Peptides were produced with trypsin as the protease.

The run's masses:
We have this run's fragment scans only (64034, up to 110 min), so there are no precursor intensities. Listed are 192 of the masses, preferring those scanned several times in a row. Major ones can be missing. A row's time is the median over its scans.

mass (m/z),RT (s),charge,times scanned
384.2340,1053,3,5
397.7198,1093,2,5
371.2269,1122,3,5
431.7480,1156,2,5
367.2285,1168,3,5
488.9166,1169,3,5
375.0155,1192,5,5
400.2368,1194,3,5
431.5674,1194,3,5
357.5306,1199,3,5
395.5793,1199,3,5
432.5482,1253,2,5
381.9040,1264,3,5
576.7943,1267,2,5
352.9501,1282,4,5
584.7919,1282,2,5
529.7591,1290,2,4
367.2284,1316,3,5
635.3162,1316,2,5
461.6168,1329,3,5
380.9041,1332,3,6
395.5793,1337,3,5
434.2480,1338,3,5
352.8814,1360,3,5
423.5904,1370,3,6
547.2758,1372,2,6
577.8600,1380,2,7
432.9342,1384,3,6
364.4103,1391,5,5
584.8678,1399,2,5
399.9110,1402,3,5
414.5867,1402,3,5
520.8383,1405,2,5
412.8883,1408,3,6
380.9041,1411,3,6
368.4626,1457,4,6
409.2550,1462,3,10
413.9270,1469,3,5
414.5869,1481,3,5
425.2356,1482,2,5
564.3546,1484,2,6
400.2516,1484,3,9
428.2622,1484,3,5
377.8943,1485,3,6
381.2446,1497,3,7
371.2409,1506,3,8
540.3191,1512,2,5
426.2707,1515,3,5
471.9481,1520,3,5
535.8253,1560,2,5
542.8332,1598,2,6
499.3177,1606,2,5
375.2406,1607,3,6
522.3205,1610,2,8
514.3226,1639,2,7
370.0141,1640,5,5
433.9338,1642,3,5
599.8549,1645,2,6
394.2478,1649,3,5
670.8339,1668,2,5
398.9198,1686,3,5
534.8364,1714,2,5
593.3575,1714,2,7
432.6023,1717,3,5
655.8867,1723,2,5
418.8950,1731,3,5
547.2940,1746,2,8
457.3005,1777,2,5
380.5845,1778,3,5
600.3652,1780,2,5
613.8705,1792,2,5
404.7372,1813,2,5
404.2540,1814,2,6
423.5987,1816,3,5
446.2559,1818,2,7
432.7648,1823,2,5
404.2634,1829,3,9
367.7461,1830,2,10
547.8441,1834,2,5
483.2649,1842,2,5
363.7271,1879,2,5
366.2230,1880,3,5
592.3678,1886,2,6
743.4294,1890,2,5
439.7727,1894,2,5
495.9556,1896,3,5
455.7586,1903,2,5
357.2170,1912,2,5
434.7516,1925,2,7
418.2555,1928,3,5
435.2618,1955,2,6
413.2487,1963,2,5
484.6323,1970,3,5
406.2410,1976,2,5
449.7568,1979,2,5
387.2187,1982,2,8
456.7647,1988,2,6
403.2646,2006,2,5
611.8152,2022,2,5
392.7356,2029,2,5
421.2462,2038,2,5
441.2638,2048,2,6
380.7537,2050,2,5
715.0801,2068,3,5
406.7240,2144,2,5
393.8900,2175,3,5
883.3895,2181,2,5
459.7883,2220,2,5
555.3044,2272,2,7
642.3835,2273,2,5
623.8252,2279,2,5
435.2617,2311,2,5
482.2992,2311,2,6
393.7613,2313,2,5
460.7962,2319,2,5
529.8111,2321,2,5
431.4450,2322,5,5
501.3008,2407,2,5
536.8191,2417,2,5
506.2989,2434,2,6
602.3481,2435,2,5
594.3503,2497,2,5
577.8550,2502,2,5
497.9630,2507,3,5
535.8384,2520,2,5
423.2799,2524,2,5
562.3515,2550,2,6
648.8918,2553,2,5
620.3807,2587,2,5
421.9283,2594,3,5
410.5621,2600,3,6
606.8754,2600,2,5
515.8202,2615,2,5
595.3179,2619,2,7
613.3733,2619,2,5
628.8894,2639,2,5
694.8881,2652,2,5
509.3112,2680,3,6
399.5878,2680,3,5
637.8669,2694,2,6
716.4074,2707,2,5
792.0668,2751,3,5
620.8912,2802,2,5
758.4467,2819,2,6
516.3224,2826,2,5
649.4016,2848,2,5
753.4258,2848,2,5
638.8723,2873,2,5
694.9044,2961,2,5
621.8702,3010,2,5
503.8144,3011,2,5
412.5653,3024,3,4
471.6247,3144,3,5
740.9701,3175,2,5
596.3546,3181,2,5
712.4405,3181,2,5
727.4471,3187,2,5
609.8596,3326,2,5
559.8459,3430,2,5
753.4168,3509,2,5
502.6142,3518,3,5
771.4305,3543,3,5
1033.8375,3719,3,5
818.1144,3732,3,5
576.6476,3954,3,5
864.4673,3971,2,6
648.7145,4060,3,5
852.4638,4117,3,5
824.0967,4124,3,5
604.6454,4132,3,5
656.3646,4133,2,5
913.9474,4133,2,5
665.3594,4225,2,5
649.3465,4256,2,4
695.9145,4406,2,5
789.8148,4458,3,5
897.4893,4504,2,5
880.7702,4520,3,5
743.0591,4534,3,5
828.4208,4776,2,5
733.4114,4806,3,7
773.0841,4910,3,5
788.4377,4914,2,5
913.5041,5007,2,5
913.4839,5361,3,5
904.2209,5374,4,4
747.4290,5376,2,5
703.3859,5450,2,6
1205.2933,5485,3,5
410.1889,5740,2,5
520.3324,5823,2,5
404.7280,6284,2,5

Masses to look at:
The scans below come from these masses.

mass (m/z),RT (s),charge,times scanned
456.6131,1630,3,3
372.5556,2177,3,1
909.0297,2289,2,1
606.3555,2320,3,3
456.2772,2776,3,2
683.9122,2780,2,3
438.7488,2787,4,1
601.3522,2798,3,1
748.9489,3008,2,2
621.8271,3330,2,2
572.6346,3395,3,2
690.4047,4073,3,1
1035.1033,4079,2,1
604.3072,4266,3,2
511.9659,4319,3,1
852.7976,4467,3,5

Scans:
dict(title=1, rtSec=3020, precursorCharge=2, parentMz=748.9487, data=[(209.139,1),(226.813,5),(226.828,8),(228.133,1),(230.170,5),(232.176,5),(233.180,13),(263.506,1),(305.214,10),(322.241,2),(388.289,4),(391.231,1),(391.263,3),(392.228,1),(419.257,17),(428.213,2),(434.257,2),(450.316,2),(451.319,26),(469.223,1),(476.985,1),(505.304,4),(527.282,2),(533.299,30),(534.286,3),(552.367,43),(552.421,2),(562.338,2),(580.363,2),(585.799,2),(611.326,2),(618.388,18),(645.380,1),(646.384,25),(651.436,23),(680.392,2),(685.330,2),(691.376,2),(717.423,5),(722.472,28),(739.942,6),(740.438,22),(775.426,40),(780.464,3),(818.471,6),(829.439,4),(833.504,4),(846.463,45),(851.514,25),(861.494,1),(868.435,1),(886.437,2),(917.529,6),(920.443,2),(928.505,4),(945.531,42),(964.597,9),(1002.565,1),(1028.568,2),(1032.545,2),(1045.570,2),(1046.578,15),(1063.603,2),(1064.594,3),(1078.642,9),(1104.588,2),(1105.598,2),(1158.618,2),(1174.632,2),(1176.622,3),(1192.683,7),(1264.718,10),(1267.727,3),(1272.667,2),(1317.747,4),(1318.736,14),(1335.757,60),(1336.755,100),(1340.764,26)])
Best hit: [TMTpro]-NNIEAVTK[TMTpro]
Certainty: 0.99
What each peak is: 228.13 [int. NI]; 305.21 [whole tag]; 391.26 [a1]; 419.26 [b1]; 428.21 [int. NIEA]; 451.32 [y1]; 505.30 [a2]; 533.30 [b2]; 552.37 [y2]; 618.39 [a3]; 646.38 [b3]; 651.44 [y3]; 722.47 [y4]; 739.94 [p-H2O++]; 740.44 [p-NH3++]; 775.43 [b4]; 818.47 [a5]; 829.44 [b5-NH3]; 833.50 [y5-H2O]; 846.46 [b5]; 851.51 [y5]; 928.51 [b6-NH3]; 945.53 [b6]; 964.60 [y6]; 1028.57 [b7-H2O]; 1046.58 [b7]; 1078.64 [y7]

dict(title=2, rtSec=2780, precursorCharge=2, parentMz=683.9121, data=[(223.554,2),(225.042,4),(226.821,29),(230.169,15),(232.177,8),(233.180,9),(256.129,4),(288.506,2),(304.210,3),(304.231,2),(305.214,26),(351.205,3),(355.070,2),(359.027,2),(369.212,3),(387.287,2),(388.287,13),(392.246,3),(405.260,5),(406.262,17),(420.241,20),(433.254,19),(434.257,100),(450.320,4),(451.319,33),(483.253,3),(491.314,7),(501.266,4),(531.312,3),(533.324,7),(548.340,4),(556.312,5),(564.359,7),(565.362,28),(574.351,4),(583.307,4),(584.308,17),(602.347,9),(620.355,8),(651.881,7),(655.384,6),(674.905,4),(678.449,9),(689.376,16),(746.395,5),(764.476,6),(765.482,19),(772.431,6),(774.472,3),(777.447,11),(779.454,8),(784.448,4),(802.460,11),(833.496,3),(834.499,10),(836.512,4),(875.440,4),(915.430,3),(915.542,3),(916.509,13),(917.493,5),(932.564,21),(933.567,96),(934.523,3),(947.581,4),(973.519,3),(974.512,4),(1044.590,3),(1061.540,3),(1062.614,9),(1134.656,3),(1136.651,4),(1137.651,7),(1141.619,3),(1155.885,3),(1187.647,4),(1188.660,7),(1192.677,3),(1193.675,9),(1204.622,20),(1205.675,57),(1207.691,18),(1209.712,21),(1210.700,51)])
Best hit: [TMTpro]-EPASLNK[TMTpro]
Certainty: 0.99
What each peak is: 256.13 [int. PAS]; 305.21 [whole tag]; 369.21 [int. PASL]; 406.26 [a1]; 434.26 [b1]; 451.32 [y1]; 483.25 [int. PASLN]; 531.31 [b2]; 548.34 [y2-NH3]; 565.36 [y2]; 574.35 [a3]; 602.35 [b3]; 674.91 [p-H2O++]; 678.45 [y3]; 689.38 [b4]; 765.48 [y4]; 774.47 [a5]; 784.45 [b5-H2O]; 802.46 [b5]; 836.51 [y5]; 915.54 [y6-H2O]; 916.51 [b6]; 933.57 [y6]

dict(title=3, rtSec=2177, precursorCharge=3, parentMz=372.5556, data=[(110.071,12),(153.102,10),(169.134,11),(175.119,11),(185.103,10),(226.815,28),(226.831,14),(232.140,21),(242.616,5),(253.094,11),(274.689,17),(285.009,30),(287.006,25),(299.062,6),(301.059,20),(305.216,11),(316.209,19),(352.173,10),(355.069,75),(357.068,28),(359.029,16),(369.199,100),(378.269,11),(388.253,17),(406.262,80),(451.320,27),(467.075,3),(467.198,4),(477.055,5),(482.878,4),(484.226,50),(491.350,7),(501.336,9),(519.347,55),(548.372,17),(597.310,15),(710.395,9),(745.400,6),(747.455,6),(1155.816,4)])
Best hit: [TMTpro]-TLIN[Deamidated]HGR
Certainty: 0.99
What each peak is: 110.07 [imm(H)]; 175.12 [y1]; 185.10 [y3++]; 232.14 [y2]; 242.62 [y4++]; 253.09 [int. N[Deamidated]H]; 305.22 [whole tag]; 352.17 [y3-NH3]; 369.20 [y3]; 378.27 [a1]; 406.26 [b1]; 467.20 [y4-NH3]; 484.23 [y4]; 491.35 [a2]; 501.34 [b2-H2O]; 519.35 [b2]; 597.31 [y5]; 710.40 [y6]; 747.46 [b4]

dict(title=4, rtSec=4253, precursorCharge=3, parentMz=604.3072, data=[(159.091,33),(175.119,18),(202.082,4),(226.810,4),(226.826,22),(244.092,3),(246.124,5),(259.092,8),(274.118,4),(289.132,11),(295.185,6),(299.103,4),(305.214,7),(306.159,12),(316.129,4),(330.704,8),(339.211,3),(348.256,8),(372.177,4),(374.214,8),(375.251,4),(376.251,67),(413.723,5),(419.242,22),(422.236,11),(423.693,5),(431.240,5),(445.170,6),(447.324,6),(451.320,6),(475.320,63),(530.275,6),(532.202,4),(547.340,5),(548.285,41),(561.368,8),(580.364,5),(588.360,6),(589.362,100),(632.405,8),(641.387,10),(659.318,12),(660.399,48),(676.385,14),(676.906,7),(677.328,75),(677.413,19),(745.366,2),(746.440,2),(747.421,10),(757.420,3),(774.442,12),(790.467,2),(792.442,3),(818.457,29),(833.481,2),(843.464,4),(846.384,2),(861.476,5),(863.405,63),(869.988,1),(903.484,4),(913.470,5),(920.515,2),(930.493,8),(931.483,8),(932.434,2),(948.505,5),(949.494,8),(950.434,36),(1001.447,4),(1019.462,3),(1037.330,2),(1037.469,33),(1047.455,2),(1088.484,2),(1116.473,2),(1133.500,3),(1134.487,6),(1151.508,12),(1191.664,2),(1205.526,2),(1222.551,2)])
Best hit: [TMTpro]-AVNANSSWEEIMR
Certainty: 0.99
What each peak is: 159.09 [imm(W)]; 175.12 [y1]; 202.08 [int. NS]; 246.12 [int. SW-CO]; 259.09 [int. EE]; 274.12 [int. SW]; 289.13 [y2-NH3]; 305.21 [whole tag]; 306.16 [y2]; 316.13 [int. WE]; 348.26 [a1]; 372.18 [int. EEI]; 376.25 [b1]; 419.24 [y3]; 423.69 [y6-NH3++]; 445.17 [int. WEE]; 447.32 [a2]; 475.32 [b2]; 530.28 [y4-H2O]; 532.20 [int. SWEE]; 548.29 [y4]; 561.37 [a3]; 589.36 [b3]; 632.41 [a4]; 659.32 [y5-H2O]; 660.40 [b4]; 677.33 [y5]; 757.42 [b5-NH3]; 774.44 [b5]; 833.48 [a6]; 843.46 [b6-H2O]; 846.38 [y6-NH3]; 861.48 [b6]; 863.41 [y6]; 920.52 [a7]; 930.49 [b7-H2O]; 931.48 [b7-NH3]; 932.43 [y7-H2O]; 948.51 [b7]; 950.43 [y7]; 1019.46 [y8-H2O]; 1037.47 [y8]; 1133.50 [y9-H2O]; 1134.49 [y9-NH3]; 1151.51 [y9]; 1205.53 [y10-NH3]; 1222.55 [y10]

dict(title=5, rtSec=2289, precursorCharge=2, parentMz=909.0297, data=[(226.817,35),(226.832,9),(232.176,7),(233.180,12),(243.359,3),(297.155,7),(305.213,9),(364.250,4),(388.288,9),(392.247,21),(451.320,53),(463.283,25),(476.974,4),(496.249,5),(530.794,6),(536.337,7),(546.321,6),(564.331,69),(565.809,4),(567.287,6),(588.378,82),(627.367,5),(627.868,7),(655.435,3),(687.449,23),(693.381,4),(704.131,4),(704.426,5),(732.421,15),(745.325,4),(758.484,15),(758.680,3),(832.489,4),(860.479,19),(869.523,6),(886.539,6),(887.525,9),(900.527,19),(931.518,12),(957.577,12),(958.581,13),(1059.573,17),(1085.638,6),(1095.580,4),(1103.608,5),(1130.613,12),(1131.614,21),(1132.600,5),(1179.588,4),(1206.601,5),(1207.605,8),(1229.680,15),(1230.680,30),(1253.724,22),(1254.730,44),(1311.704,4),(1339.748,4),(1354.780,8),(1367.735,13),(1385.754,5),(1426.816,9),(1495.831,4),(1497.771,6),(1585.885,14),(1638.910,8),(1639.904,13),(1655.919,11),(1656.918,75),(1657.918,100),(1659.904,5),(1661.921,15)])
Best hit: [TMTpro]-SATPAQAQAVHK[TMTpro]
Certainty: 0.99
What each peak is: 297.16 [int. PAQ]; 305.21 [whole tag]; 364.25 [a1]; 392.25 [b1]; 451.32 [y1]; 463.28 [b2]; 496.25 [int. PAQAQ]; 536.34 [a3]; 546.32 [b3-H2O]; 564.33 [b3]; 567.29 [int. PAQAQA]; 588.38 [y2]; 627.37 [y9++]; 627.87 [y9++ M+1]; 687.45 [y3]; 704.43 [a5]; 732.42 [b5]; 758.48 [y4]; 832.49 [a6]; 860.48 [b6]; 869.52 [y5-NH3]; 886.54 [y5]; 931.52 [b7]; 957.58 [y6]; 958.58 [y6 M+1]; 1059.57 [b8]; 1085.64 [y7]; 1130.61 [b9]; 1229.68 [b10]; 1253.72 [y9]; 1354.78 [y10]

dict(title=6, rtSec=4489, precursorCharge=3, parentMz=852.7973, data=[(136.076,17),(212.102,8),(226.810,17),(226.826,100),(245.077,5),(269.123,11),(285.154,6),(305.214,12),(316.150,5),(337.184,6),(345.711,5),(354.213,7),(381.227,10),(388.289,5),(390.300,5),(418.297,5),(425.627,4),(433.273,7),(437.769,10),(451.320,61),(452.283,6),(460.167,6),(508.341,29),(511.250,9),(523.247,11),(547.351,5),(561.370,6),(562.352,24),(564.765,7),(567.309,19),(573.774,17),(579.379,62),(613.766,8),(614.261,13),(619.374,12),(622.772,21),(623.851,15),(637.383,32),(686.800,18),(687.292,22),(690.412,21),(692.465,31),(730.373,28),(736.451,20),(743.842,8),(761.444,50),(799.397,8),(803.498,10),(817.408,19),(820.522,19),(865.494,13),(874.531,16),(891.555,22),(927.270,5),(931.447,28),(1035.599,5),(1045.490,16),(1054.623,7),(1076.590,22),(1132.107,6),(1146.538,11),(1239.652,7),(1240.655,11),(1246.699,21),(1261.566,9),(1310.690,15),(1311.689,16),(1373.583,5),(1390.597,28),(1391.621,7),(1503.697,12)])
Best hit: [TMTpro]-LNSAAISDYAPNGLQ[Deamidated]VEGK[TMTpro]
Certainty: 0.98
What each peak is: 136.08 [imm(Y)]; 269.12 [int. PNG]; 285.15 [int. NGL]; 305.21 [whole tag]; 316.15 [int. ISD]; 390.30 [a1]; 418.30 [b1]; 451.32 [y1]; 508.34 [y2]; 511.25 [int. PNGLQ[Deamidated]]; 619.37 [b3]; 623.85 [y9++]; 637.38 [y3]; 690.41 [b4]; 736.45 [y4]; 761.44 [b5]; 865.49 [y5]; 874.53 [b6]; 1035.60 [y7]; 1076.59 [b8]; 1239.65 [b9]; 1240.66 [b9 M+1]; 1246.70 [y9]; 1310.69 [b10]; 1311.69 [b10 M+1]

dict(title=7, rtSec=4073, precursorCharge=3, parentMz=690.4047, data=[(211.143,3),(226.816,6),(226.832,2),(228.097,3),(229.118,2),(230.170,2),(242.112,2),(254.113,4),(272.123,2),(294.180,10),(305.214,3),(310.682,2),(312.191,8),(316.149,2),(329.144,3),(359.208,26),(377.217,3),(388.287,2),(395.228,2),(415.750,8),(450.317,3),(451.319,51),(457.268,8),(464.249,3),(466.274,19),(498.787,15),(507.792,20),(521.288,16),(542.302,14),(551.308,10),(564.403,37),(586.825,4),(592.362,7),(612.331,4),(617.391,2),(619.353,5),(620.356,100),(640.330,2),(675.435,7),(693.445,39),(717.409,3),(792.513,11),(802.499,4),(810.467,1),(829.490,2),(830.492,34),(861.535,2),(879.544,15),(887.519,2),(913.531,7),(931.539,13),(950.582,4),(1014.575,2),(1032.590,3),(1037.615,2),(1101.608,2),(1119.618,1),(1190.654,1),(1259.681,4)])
Best hit: [TMTpro]-SEVPLTTSASVEIK[TMTpro]
Certainty: 0.99
What each peak is: 211.14 [int. PL]; 229.12 [int. EV]; 294.18 [int. PLT-H2O]; 305.21 [whole tag]; 312.19 [int. PLT]; 316.15 [int. SVE]; 451.32 [y1]; 521.29 [b2]; 564.40 [y2]; 592.36 [a3]; 620.36 [b3]; 675.44 [y3-H2O]; 693.45 [y3]; 717.41 [b4]; 792.51 [y4]; 802.50 [a5]; 830.49 [b5]; 861.54 [y5-H2O]; 879.54 [y5]; 913.53 [b6-H2O]; 931.54 [b6]; 950.58 [y6]; 1014.58 [b7-H2O]; 1032.59 [b7]; 1037.62 [y7]; 1101.61 [b8-H2O]; 1119.62 [b8]; 1190.65 [b9]; 1259.68 [b10-H2O]

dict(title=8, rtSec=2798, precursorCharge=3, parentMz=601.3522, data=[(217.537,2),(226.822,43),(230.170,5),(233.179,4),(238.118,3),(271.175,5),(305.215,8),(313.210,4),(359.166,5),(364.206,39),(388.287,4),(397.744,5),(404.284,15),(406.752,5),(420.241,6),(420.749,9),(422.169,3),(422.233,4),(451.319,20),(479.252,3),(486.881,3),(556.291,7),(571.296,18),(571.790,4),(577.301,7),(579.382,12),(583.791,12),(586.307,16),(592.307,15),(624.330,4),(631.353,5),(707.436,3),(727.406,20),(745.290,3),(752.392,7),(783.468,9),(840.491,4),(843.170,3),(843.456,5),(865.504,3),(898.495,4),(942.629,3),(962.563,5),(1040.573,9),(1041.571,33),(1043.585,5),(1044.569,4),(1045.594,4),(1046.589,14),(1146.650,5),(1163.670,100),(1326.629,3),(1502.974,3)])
Best hit: [TMTpro]-VHADIPSAQQK[TMTpro]
Certainty: 0.99
What each peak is: 271.18 [b2++]; 305.22 [whole tag]; 364.21 [b4++]; 404.28 [b1]; 420.75 [b5++]; 451.32 [y1]; 579.38 [y2]; 631.35 [y9++]; 707.44 [y3]; 727.41 [b4]; 840.49 [b5]; 865.50 [y5]; 962.56 [y6]

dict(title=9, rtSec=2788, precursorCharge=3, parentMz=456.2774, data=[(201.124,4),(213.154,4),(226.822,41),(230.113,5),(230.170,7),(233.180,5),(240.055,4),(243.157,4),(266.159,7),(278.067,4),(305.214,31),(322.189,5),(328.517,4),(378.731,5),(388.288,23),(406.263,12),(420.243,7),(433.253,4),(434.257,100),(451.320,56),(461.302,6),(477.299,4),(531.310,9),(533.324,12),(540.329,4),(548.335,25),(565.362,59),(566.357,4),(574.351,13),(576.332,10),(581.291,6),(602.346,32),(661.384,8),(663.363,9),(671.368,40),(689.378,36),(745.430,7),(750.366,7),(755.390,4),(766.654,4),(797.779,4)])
The same neutral mass as scan 2, in a different charge state and at about the same time. Recurring here: that scan's b1, b2, b3, b4, y1 and y2.
Best hit: [TMTpro]-EPASLNK[TMTpro]
Certainty: 0.99
What each peak is: 201.12 [int. SL]; 305.21 [whole tag]; 406.26 [a1]; 434.26 [b1]; 451.32 [y1]; 531.31 [b2]; 548.34 [y2-NH3]; 565.36 [y2]; 574.35 [a3]; 602.35 [b3]; 661.38 [a4]; 671.37 [b4-H2O]; 689.38 [b4]

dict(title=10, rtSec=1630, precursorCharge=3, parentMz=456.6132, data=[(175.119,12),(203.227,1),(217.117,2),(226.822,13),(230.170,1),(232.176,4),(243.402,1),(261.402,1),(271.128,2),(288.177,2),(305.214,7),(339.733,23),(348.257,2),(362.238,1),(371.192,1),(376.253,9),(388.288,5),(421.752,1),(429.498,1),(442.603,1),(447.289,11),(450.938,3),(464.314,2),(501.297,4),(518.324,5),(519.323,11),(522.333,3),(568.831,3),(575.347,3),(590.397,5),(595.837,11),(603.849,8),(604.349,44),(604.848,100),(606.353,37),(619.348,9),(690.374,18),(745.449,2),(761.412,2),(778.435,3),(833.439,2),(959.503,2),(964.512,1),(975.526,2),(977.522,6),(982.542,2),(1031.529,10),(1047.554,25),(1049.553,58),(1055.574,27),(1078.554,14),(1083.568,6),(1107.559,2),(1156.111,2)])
Best hit: [TMTpro]-AAQDAK[TMTpro]R
Certainty: 0.80
What each peak is: 175.12 [y1]; 305.21 [whole tag]; 339.73 [y3++]; 348.26 [a1]; 376.25 [b1]; 447.29 [b2]; 450.94 [p-NH3+++]; 575.35 [b3]; 590.40 [y2-NH3]; 690.37 [b4]; 761.41 [b5]

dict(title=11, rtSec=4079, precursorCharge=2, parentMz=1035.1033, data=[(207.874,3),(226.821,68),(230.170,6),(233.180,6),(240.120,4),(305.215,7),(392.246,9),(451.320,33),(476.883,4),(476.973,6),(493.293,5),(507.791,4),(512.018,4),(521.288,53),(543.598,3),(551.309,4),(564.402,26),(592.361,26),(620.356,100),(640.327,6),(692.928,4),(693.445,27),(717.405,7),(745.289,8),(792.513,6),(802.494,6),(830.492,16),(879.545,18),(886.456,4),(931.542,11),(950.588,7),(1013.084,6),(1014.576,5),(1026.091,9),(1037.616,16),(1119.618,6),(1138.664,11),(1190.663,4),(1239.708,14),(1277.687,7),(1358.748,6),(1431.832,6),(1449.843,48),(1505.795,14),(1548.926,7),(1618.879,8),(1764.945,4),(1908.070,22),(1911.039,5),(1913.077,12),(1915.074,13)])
The same neutral mass as scan 7, at another charge and at about the same time. Shared peaks include that scan's b9, y1, y2, y3, y4, y5, y6 and y7.
Best hit: [TMTpro]-SEVPLTTSASVEIK[TMTpro]
Certainty: 0.99
What each peak is: 305.22 [whole tag]; 392.25 [b1]; 451.32 [y1]; 493.29 [a2]; 521.29 [b2]; 564.40 [y2]; 592.36 [a3]; 620.36 [b3]; 693.45 [y3]; 717.41 [b4]; 792.51 [y4]; 802.49 [a5]; 830.49 [b5]; 879.55 [y5]; 931.54 [b6]; 950.59 [y6]; 1014.58 [b7-H2O]; 1026.09 [p-H2O++]; 1037.62 [y7]; 1119.62 [b8]; 1138.66 [y8]; 1190.66 [b9]; 1239.71 [y9]; 1277.69 [b10]; 1358.75 [b11-H2O]; 1431.83 [y11-H2O]; 1449.84 [y11]; 1505.80 [b12]; 1548.93 [y12]; 1618.88 [b13]

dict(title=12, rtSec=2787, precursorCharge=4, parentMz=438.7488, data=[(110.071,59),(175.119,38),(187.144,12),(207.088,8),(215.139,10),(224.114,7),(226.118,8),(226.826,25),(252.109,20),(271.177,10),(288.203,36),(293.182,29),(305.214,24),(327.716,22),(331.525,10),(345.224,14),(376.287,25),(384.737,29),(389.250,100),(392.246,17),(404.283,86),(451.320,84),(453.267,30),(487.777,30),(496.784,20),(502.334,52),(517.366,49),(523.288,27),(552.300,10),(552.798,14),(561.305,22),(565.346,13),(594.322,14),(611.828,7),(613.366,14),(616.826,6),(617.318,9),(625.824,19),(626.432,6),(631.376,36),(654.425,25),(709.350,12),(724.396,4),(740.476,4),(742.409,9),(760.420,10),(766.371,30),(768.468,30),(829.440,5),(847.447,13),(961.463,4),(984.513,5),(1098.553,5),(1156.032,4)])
Best hit: [TMTpro]-VLHNHSEELTLR
Certainty: 0.99
What each peak is: 110.07 [imm(H)]; 175.12 [y1]; 187.14 [int. LT-CO]; 215.14 [int. LT]; 224.11 [int. HN-CO]; 252.11 [int. HN]; 271.18 [y2-NH3]; 288.20 [y2]; 305.21 [whole tag]; 327.72 [b3++]; 331.53 [b6+++]; 376.29 [a1]; 384.74 [b4++]; 389.25 [y3]; 404.28 [b1]; 453.27 [b5++]; 487.78 [b6-H2O++]; 496.78 [b6++]; 502.33 [y4]; 517.37 [b2]; 552.30 [b7-H2O++]; 552.80 [b7-H2O++ M+1]; 561.31 [b7++]; 613.37 [y5-H2O]; 616.83 [b8-H2O++]; 617.32 [b8-NH3++]; 625.82 [b8++]; 626.43 [a3]; 631.38 [y5]; 654.43 [b3]; 740.48 [a4]; 742.41 [y6-H2O]; 760.42 [y6]; 768.47 [b4]; 829.44 [y7-H2O]; 847.45 [y7]; 984.51 [y8]; 1098.55 [y9]

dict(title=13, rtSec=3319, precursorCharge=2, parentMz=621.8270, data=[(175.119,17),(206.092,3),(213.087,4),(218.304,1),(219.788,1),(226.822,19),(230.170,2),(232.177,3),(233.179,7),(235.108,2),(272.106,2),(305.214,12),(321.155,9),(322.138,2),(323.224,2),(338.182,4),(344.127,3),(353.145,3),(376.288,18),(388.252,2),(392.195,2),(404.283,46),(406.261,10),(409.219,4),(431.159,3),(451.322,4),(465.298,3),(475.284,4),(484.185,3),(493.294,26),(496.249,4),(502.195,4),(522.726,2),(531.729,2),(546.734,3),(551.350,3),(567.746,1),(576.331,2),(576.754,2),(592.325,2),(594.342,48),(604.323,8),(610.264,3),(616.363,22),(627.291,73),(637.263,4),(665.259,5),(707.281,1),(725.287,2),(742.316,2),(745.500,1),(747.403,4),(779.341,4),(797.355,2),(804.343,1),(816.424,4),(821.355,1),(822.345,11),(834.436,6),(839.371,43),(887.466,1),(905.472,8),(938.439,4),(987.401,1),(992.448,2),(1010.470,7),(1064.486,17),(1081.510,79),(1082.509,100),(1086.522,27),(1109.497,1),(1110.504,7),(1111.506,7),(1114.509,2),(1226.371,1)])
Best hit: [TMTpro]-VPDMSAYR
Certainty: 0.99
What each peak is: 175.12 [y1]; 305.21 [whole tag]; 321.16 [y2-NH3]; 322.14 [int. SAY]; 338.18 [y2]; 344.13 [int. PDM]; 376.29 [a1]; 392.20 [y3-NH3]; 404.28 [b1]; 409.22 [y3]; 431.16 [int. PDMS]; 496.25 [y4]; 502.20 [int. PDMSA]; 610.26 [y5-NH3]; 616.36 [b3]; 627.29 [y5]; 665.26 [int. PDMSAY]; 725.29 [y6-NH3]; 742.32 [y6]; 747.40 [b4]; 816.42 [b5-H2O]; 821.36 [y7-H2O]; 822.35 [y7-NH3]; 834.44 [b5]; 839.37 [y7]; 887.47 [b6-H2O]; 905.47 [b6]

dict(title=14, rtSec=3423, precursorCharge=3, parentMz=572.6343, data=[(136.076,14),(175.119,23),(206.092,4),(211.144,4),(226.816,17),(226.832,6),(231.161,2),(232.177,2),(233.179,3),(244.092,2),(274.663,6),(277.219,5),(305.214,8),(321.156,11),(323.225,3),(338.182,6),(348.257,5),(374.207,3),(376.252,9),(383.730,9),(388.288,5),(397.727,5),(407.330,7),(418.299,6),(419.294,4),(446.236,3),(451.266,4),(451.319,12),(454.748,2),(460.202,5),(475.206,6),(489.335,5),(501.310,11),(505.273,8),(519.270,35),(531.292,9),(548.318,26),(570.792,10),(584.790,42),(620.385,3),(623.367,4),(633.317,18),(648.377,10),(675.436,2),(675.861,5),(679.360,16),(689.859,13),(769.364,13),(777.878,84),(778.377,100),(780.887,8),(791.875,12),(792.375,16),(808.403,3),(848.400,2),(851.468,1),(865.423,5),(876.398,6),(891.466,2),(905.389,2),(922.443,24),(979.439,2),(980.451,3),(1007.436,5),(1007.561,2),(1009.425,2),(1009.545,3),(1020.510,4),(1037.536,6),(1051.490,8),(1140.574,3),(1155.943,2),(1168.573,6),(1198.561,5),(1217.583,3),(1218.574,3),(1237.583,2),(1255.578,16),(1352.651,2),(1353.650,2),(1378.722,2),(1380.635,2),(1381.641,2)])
Best hit: [TMTpro]-RGFEGGQ[Deamidated]MPLYR
Certainty: 0.99
What each peak is: 136.08 [imm(Y)]; 175.12 [y1]; 211.14 [int. PL]; 231.16 [b1++]; 244.09 [int. EGG]; 274.66 [y4++]; 305.21 [whole tag]; 321.16 [y2-NH3]; 338.18 [y2]; 374.21 [int. PLY]; 397.73 [b4++]; 446.24 [b6-NH3++]; 451.27 [y3]; 454.75 [b6++]; 501.31 [b2-NH3]; 519.27 [b7++]; 531.29 [y4-NH3]; 548.32 [y4]; 584.79 [b8++]; 633.32 [b9++]; 648.38 [b3-NH3]; 679.36 [y5]; 689.86 [b10++]; 808.40 [y6]; 848.40 [y7-NH3]; 851.47 [b5]; 865.42 [y7]; 891.47 [b6-NH3]; 922.44 [y8]; 1020.51 [b7-NH3]; 1037.54 [b7]; 1051.49 [y9]; 1140.57 [a8]; 1168.57 [b8]; 1198.56 [y10]; 1255.58 [y11]; 1378.72 [b10]

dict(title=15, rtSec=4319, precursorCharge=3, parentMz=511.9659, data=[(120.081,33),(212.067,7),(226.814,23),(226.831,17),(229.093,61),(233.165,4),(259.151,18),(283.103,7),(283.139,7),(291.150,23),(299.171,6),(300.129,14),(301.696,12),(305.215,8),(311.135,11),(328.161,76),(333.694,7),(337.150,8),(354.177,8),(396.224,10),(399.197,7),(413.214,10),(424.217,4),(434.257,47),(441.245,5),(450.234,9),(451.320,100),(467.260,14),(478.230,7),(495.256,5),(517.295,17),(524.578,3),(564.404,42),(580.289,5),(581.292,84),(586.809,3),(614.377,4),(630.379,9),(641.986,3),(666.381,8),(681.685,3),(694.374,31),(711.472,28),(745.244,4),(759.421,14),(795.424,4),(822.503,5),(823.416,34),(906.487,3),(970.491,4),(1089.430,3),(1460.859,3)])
Best hit: [TMTpro]-EM[Oxidation]IEFLK[TMTpro]
Certainty: 0.99
What each peak is: 120.08 [imm(F)]; 305.22 [whole tag]; 434.26 [b1]; 451.32 [y1]; 517.30 [b2-CH4SO]; 564.40 [y2]; 581.29 [b2]; 630.38 [b3-CH4SO]; 666.38 [a3]; 694.37 [b3]; 711.47 [y3]; 759.42 [b4-CH4SO]; 795.42 [a4]; 822.50 [y4-H2O]; 823.42 [b4]; 906.49 [b5-CH4SO]; 970.49 [b5]

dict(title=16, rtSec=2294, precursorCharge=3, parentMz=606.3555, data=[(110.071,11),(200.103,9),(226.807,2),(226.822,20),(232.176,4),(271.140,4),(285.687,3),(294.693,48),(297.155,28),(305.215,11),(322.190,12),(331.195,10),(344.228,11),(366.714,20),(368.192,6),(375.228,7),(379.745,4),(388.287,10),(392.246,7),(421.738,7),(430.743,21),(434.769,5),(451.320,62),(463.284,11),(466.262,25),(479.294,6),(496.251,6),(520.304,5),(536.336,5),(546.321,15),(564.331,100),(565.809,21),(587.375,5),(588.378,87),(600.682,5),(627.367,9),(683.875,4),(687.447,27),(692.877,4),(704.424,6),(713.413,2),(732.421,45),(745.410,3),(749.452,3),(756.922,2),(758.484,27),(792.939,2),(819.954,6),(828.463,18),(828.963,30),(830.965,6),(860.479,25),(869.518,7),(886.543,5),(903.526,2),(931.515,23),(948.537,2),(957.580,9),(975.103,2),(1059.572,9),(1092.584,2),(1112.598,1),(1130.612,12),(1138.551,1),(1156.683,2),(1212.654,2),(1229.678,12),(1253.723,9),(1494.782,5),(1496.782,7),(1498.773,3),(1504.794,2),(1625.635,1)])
Same neutral mass as scan 5, at another charge and at about the same time. Recurring here: that scan's y1, y2, y3, y4, y5, y6, y9 and y9++.
Best hit: [TMTpro]-SATPAQAQAVHK[TMTpro]
Certainty: 0.99
What each peak is: 110.07 [imm(H)]; 200.10 [int. AQ]; 271.14 [int. AQA]; 294.69 [y2++]; 297.16 [int. PAQ]; 305.22 [whole tag]; 344.23 [y3++]; 368.19 [int. PAQA]; 379.75 [y4++]; 392.25 [b1]; 451.32 [y1]; 463.28 [b2]; 479.29 [y6++]; 496.25 [int. PAQAQ]; 536.34 [a3]; 546.32 [b3-H2O]; 564.33 [b3]; 588.38 [y2]; 600.68 [p-NH3+++]; 627.37 [y9++]; 683.88 [b11++]; 687.45 [y3]; 704.42 [a5]; 713.41 [y11++]; 732.42 [b5]; 758.48 [y4]; 860.48 [b6]; 869.52 [y5-NH3]; 886.54 [y5]; 903.53 [a7]; 931.52 [b7]; 957.58 [y6]; 1059.57 [b8]; 1112.60 [b9-H2O]; 1130.61 [b9]; 1156.68 [y8]; 1212.65 [b10-NH3]; 1229.68 [b10]; 1253.72 [y9]

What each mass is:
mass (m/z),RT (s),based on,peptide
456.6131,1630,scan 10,[TMTpro]-AAQDAK[TMTpro]R (uncertain)
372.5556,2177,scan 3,[TMTpro]-TLIN[Deamidated]HGR
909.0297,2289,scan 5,[TMTpro]-SATPAQAQAVHK[TMTpro]
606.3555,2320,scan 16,[TMTpro]-SATPAQAQAVHK[TMTpro]
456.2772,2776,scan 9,[TMTpro]-EPASLNK[TMTpro]
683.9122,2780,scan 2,[TMTpro]-EPASLNK[TMTpro]
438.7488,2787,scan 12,[TMTpro]-VLHNHSEELTLR
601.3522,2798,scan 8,[TMTpro]-VHADIPSAQQK[TMTpro]
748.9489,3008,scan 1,[TMTpro]-NNIEAVTK[TMTpro]
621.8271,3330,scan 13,[TMTpro]-VPDMSAYR
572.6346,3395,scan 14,[TMTpro]-RGFEGGQ[Deamidated]MPLYR
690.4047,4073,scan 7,[TMTpro]-SEVPLTTSASVEIK[TMTpro]
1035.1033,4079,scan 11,[TMTpro]-SEVPLTTSASVEIK[TMTpro]
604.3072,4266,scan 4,[TMTpro]-AVNANSSWEEIMR
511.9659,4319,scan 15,[TMTpro]-EM[Oxidation]IEFLK[TMTpro]
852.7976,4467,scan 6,[TMTpro]-LNSAAISDYAPNGLQ[Deamidated]VEGK[TMTpro]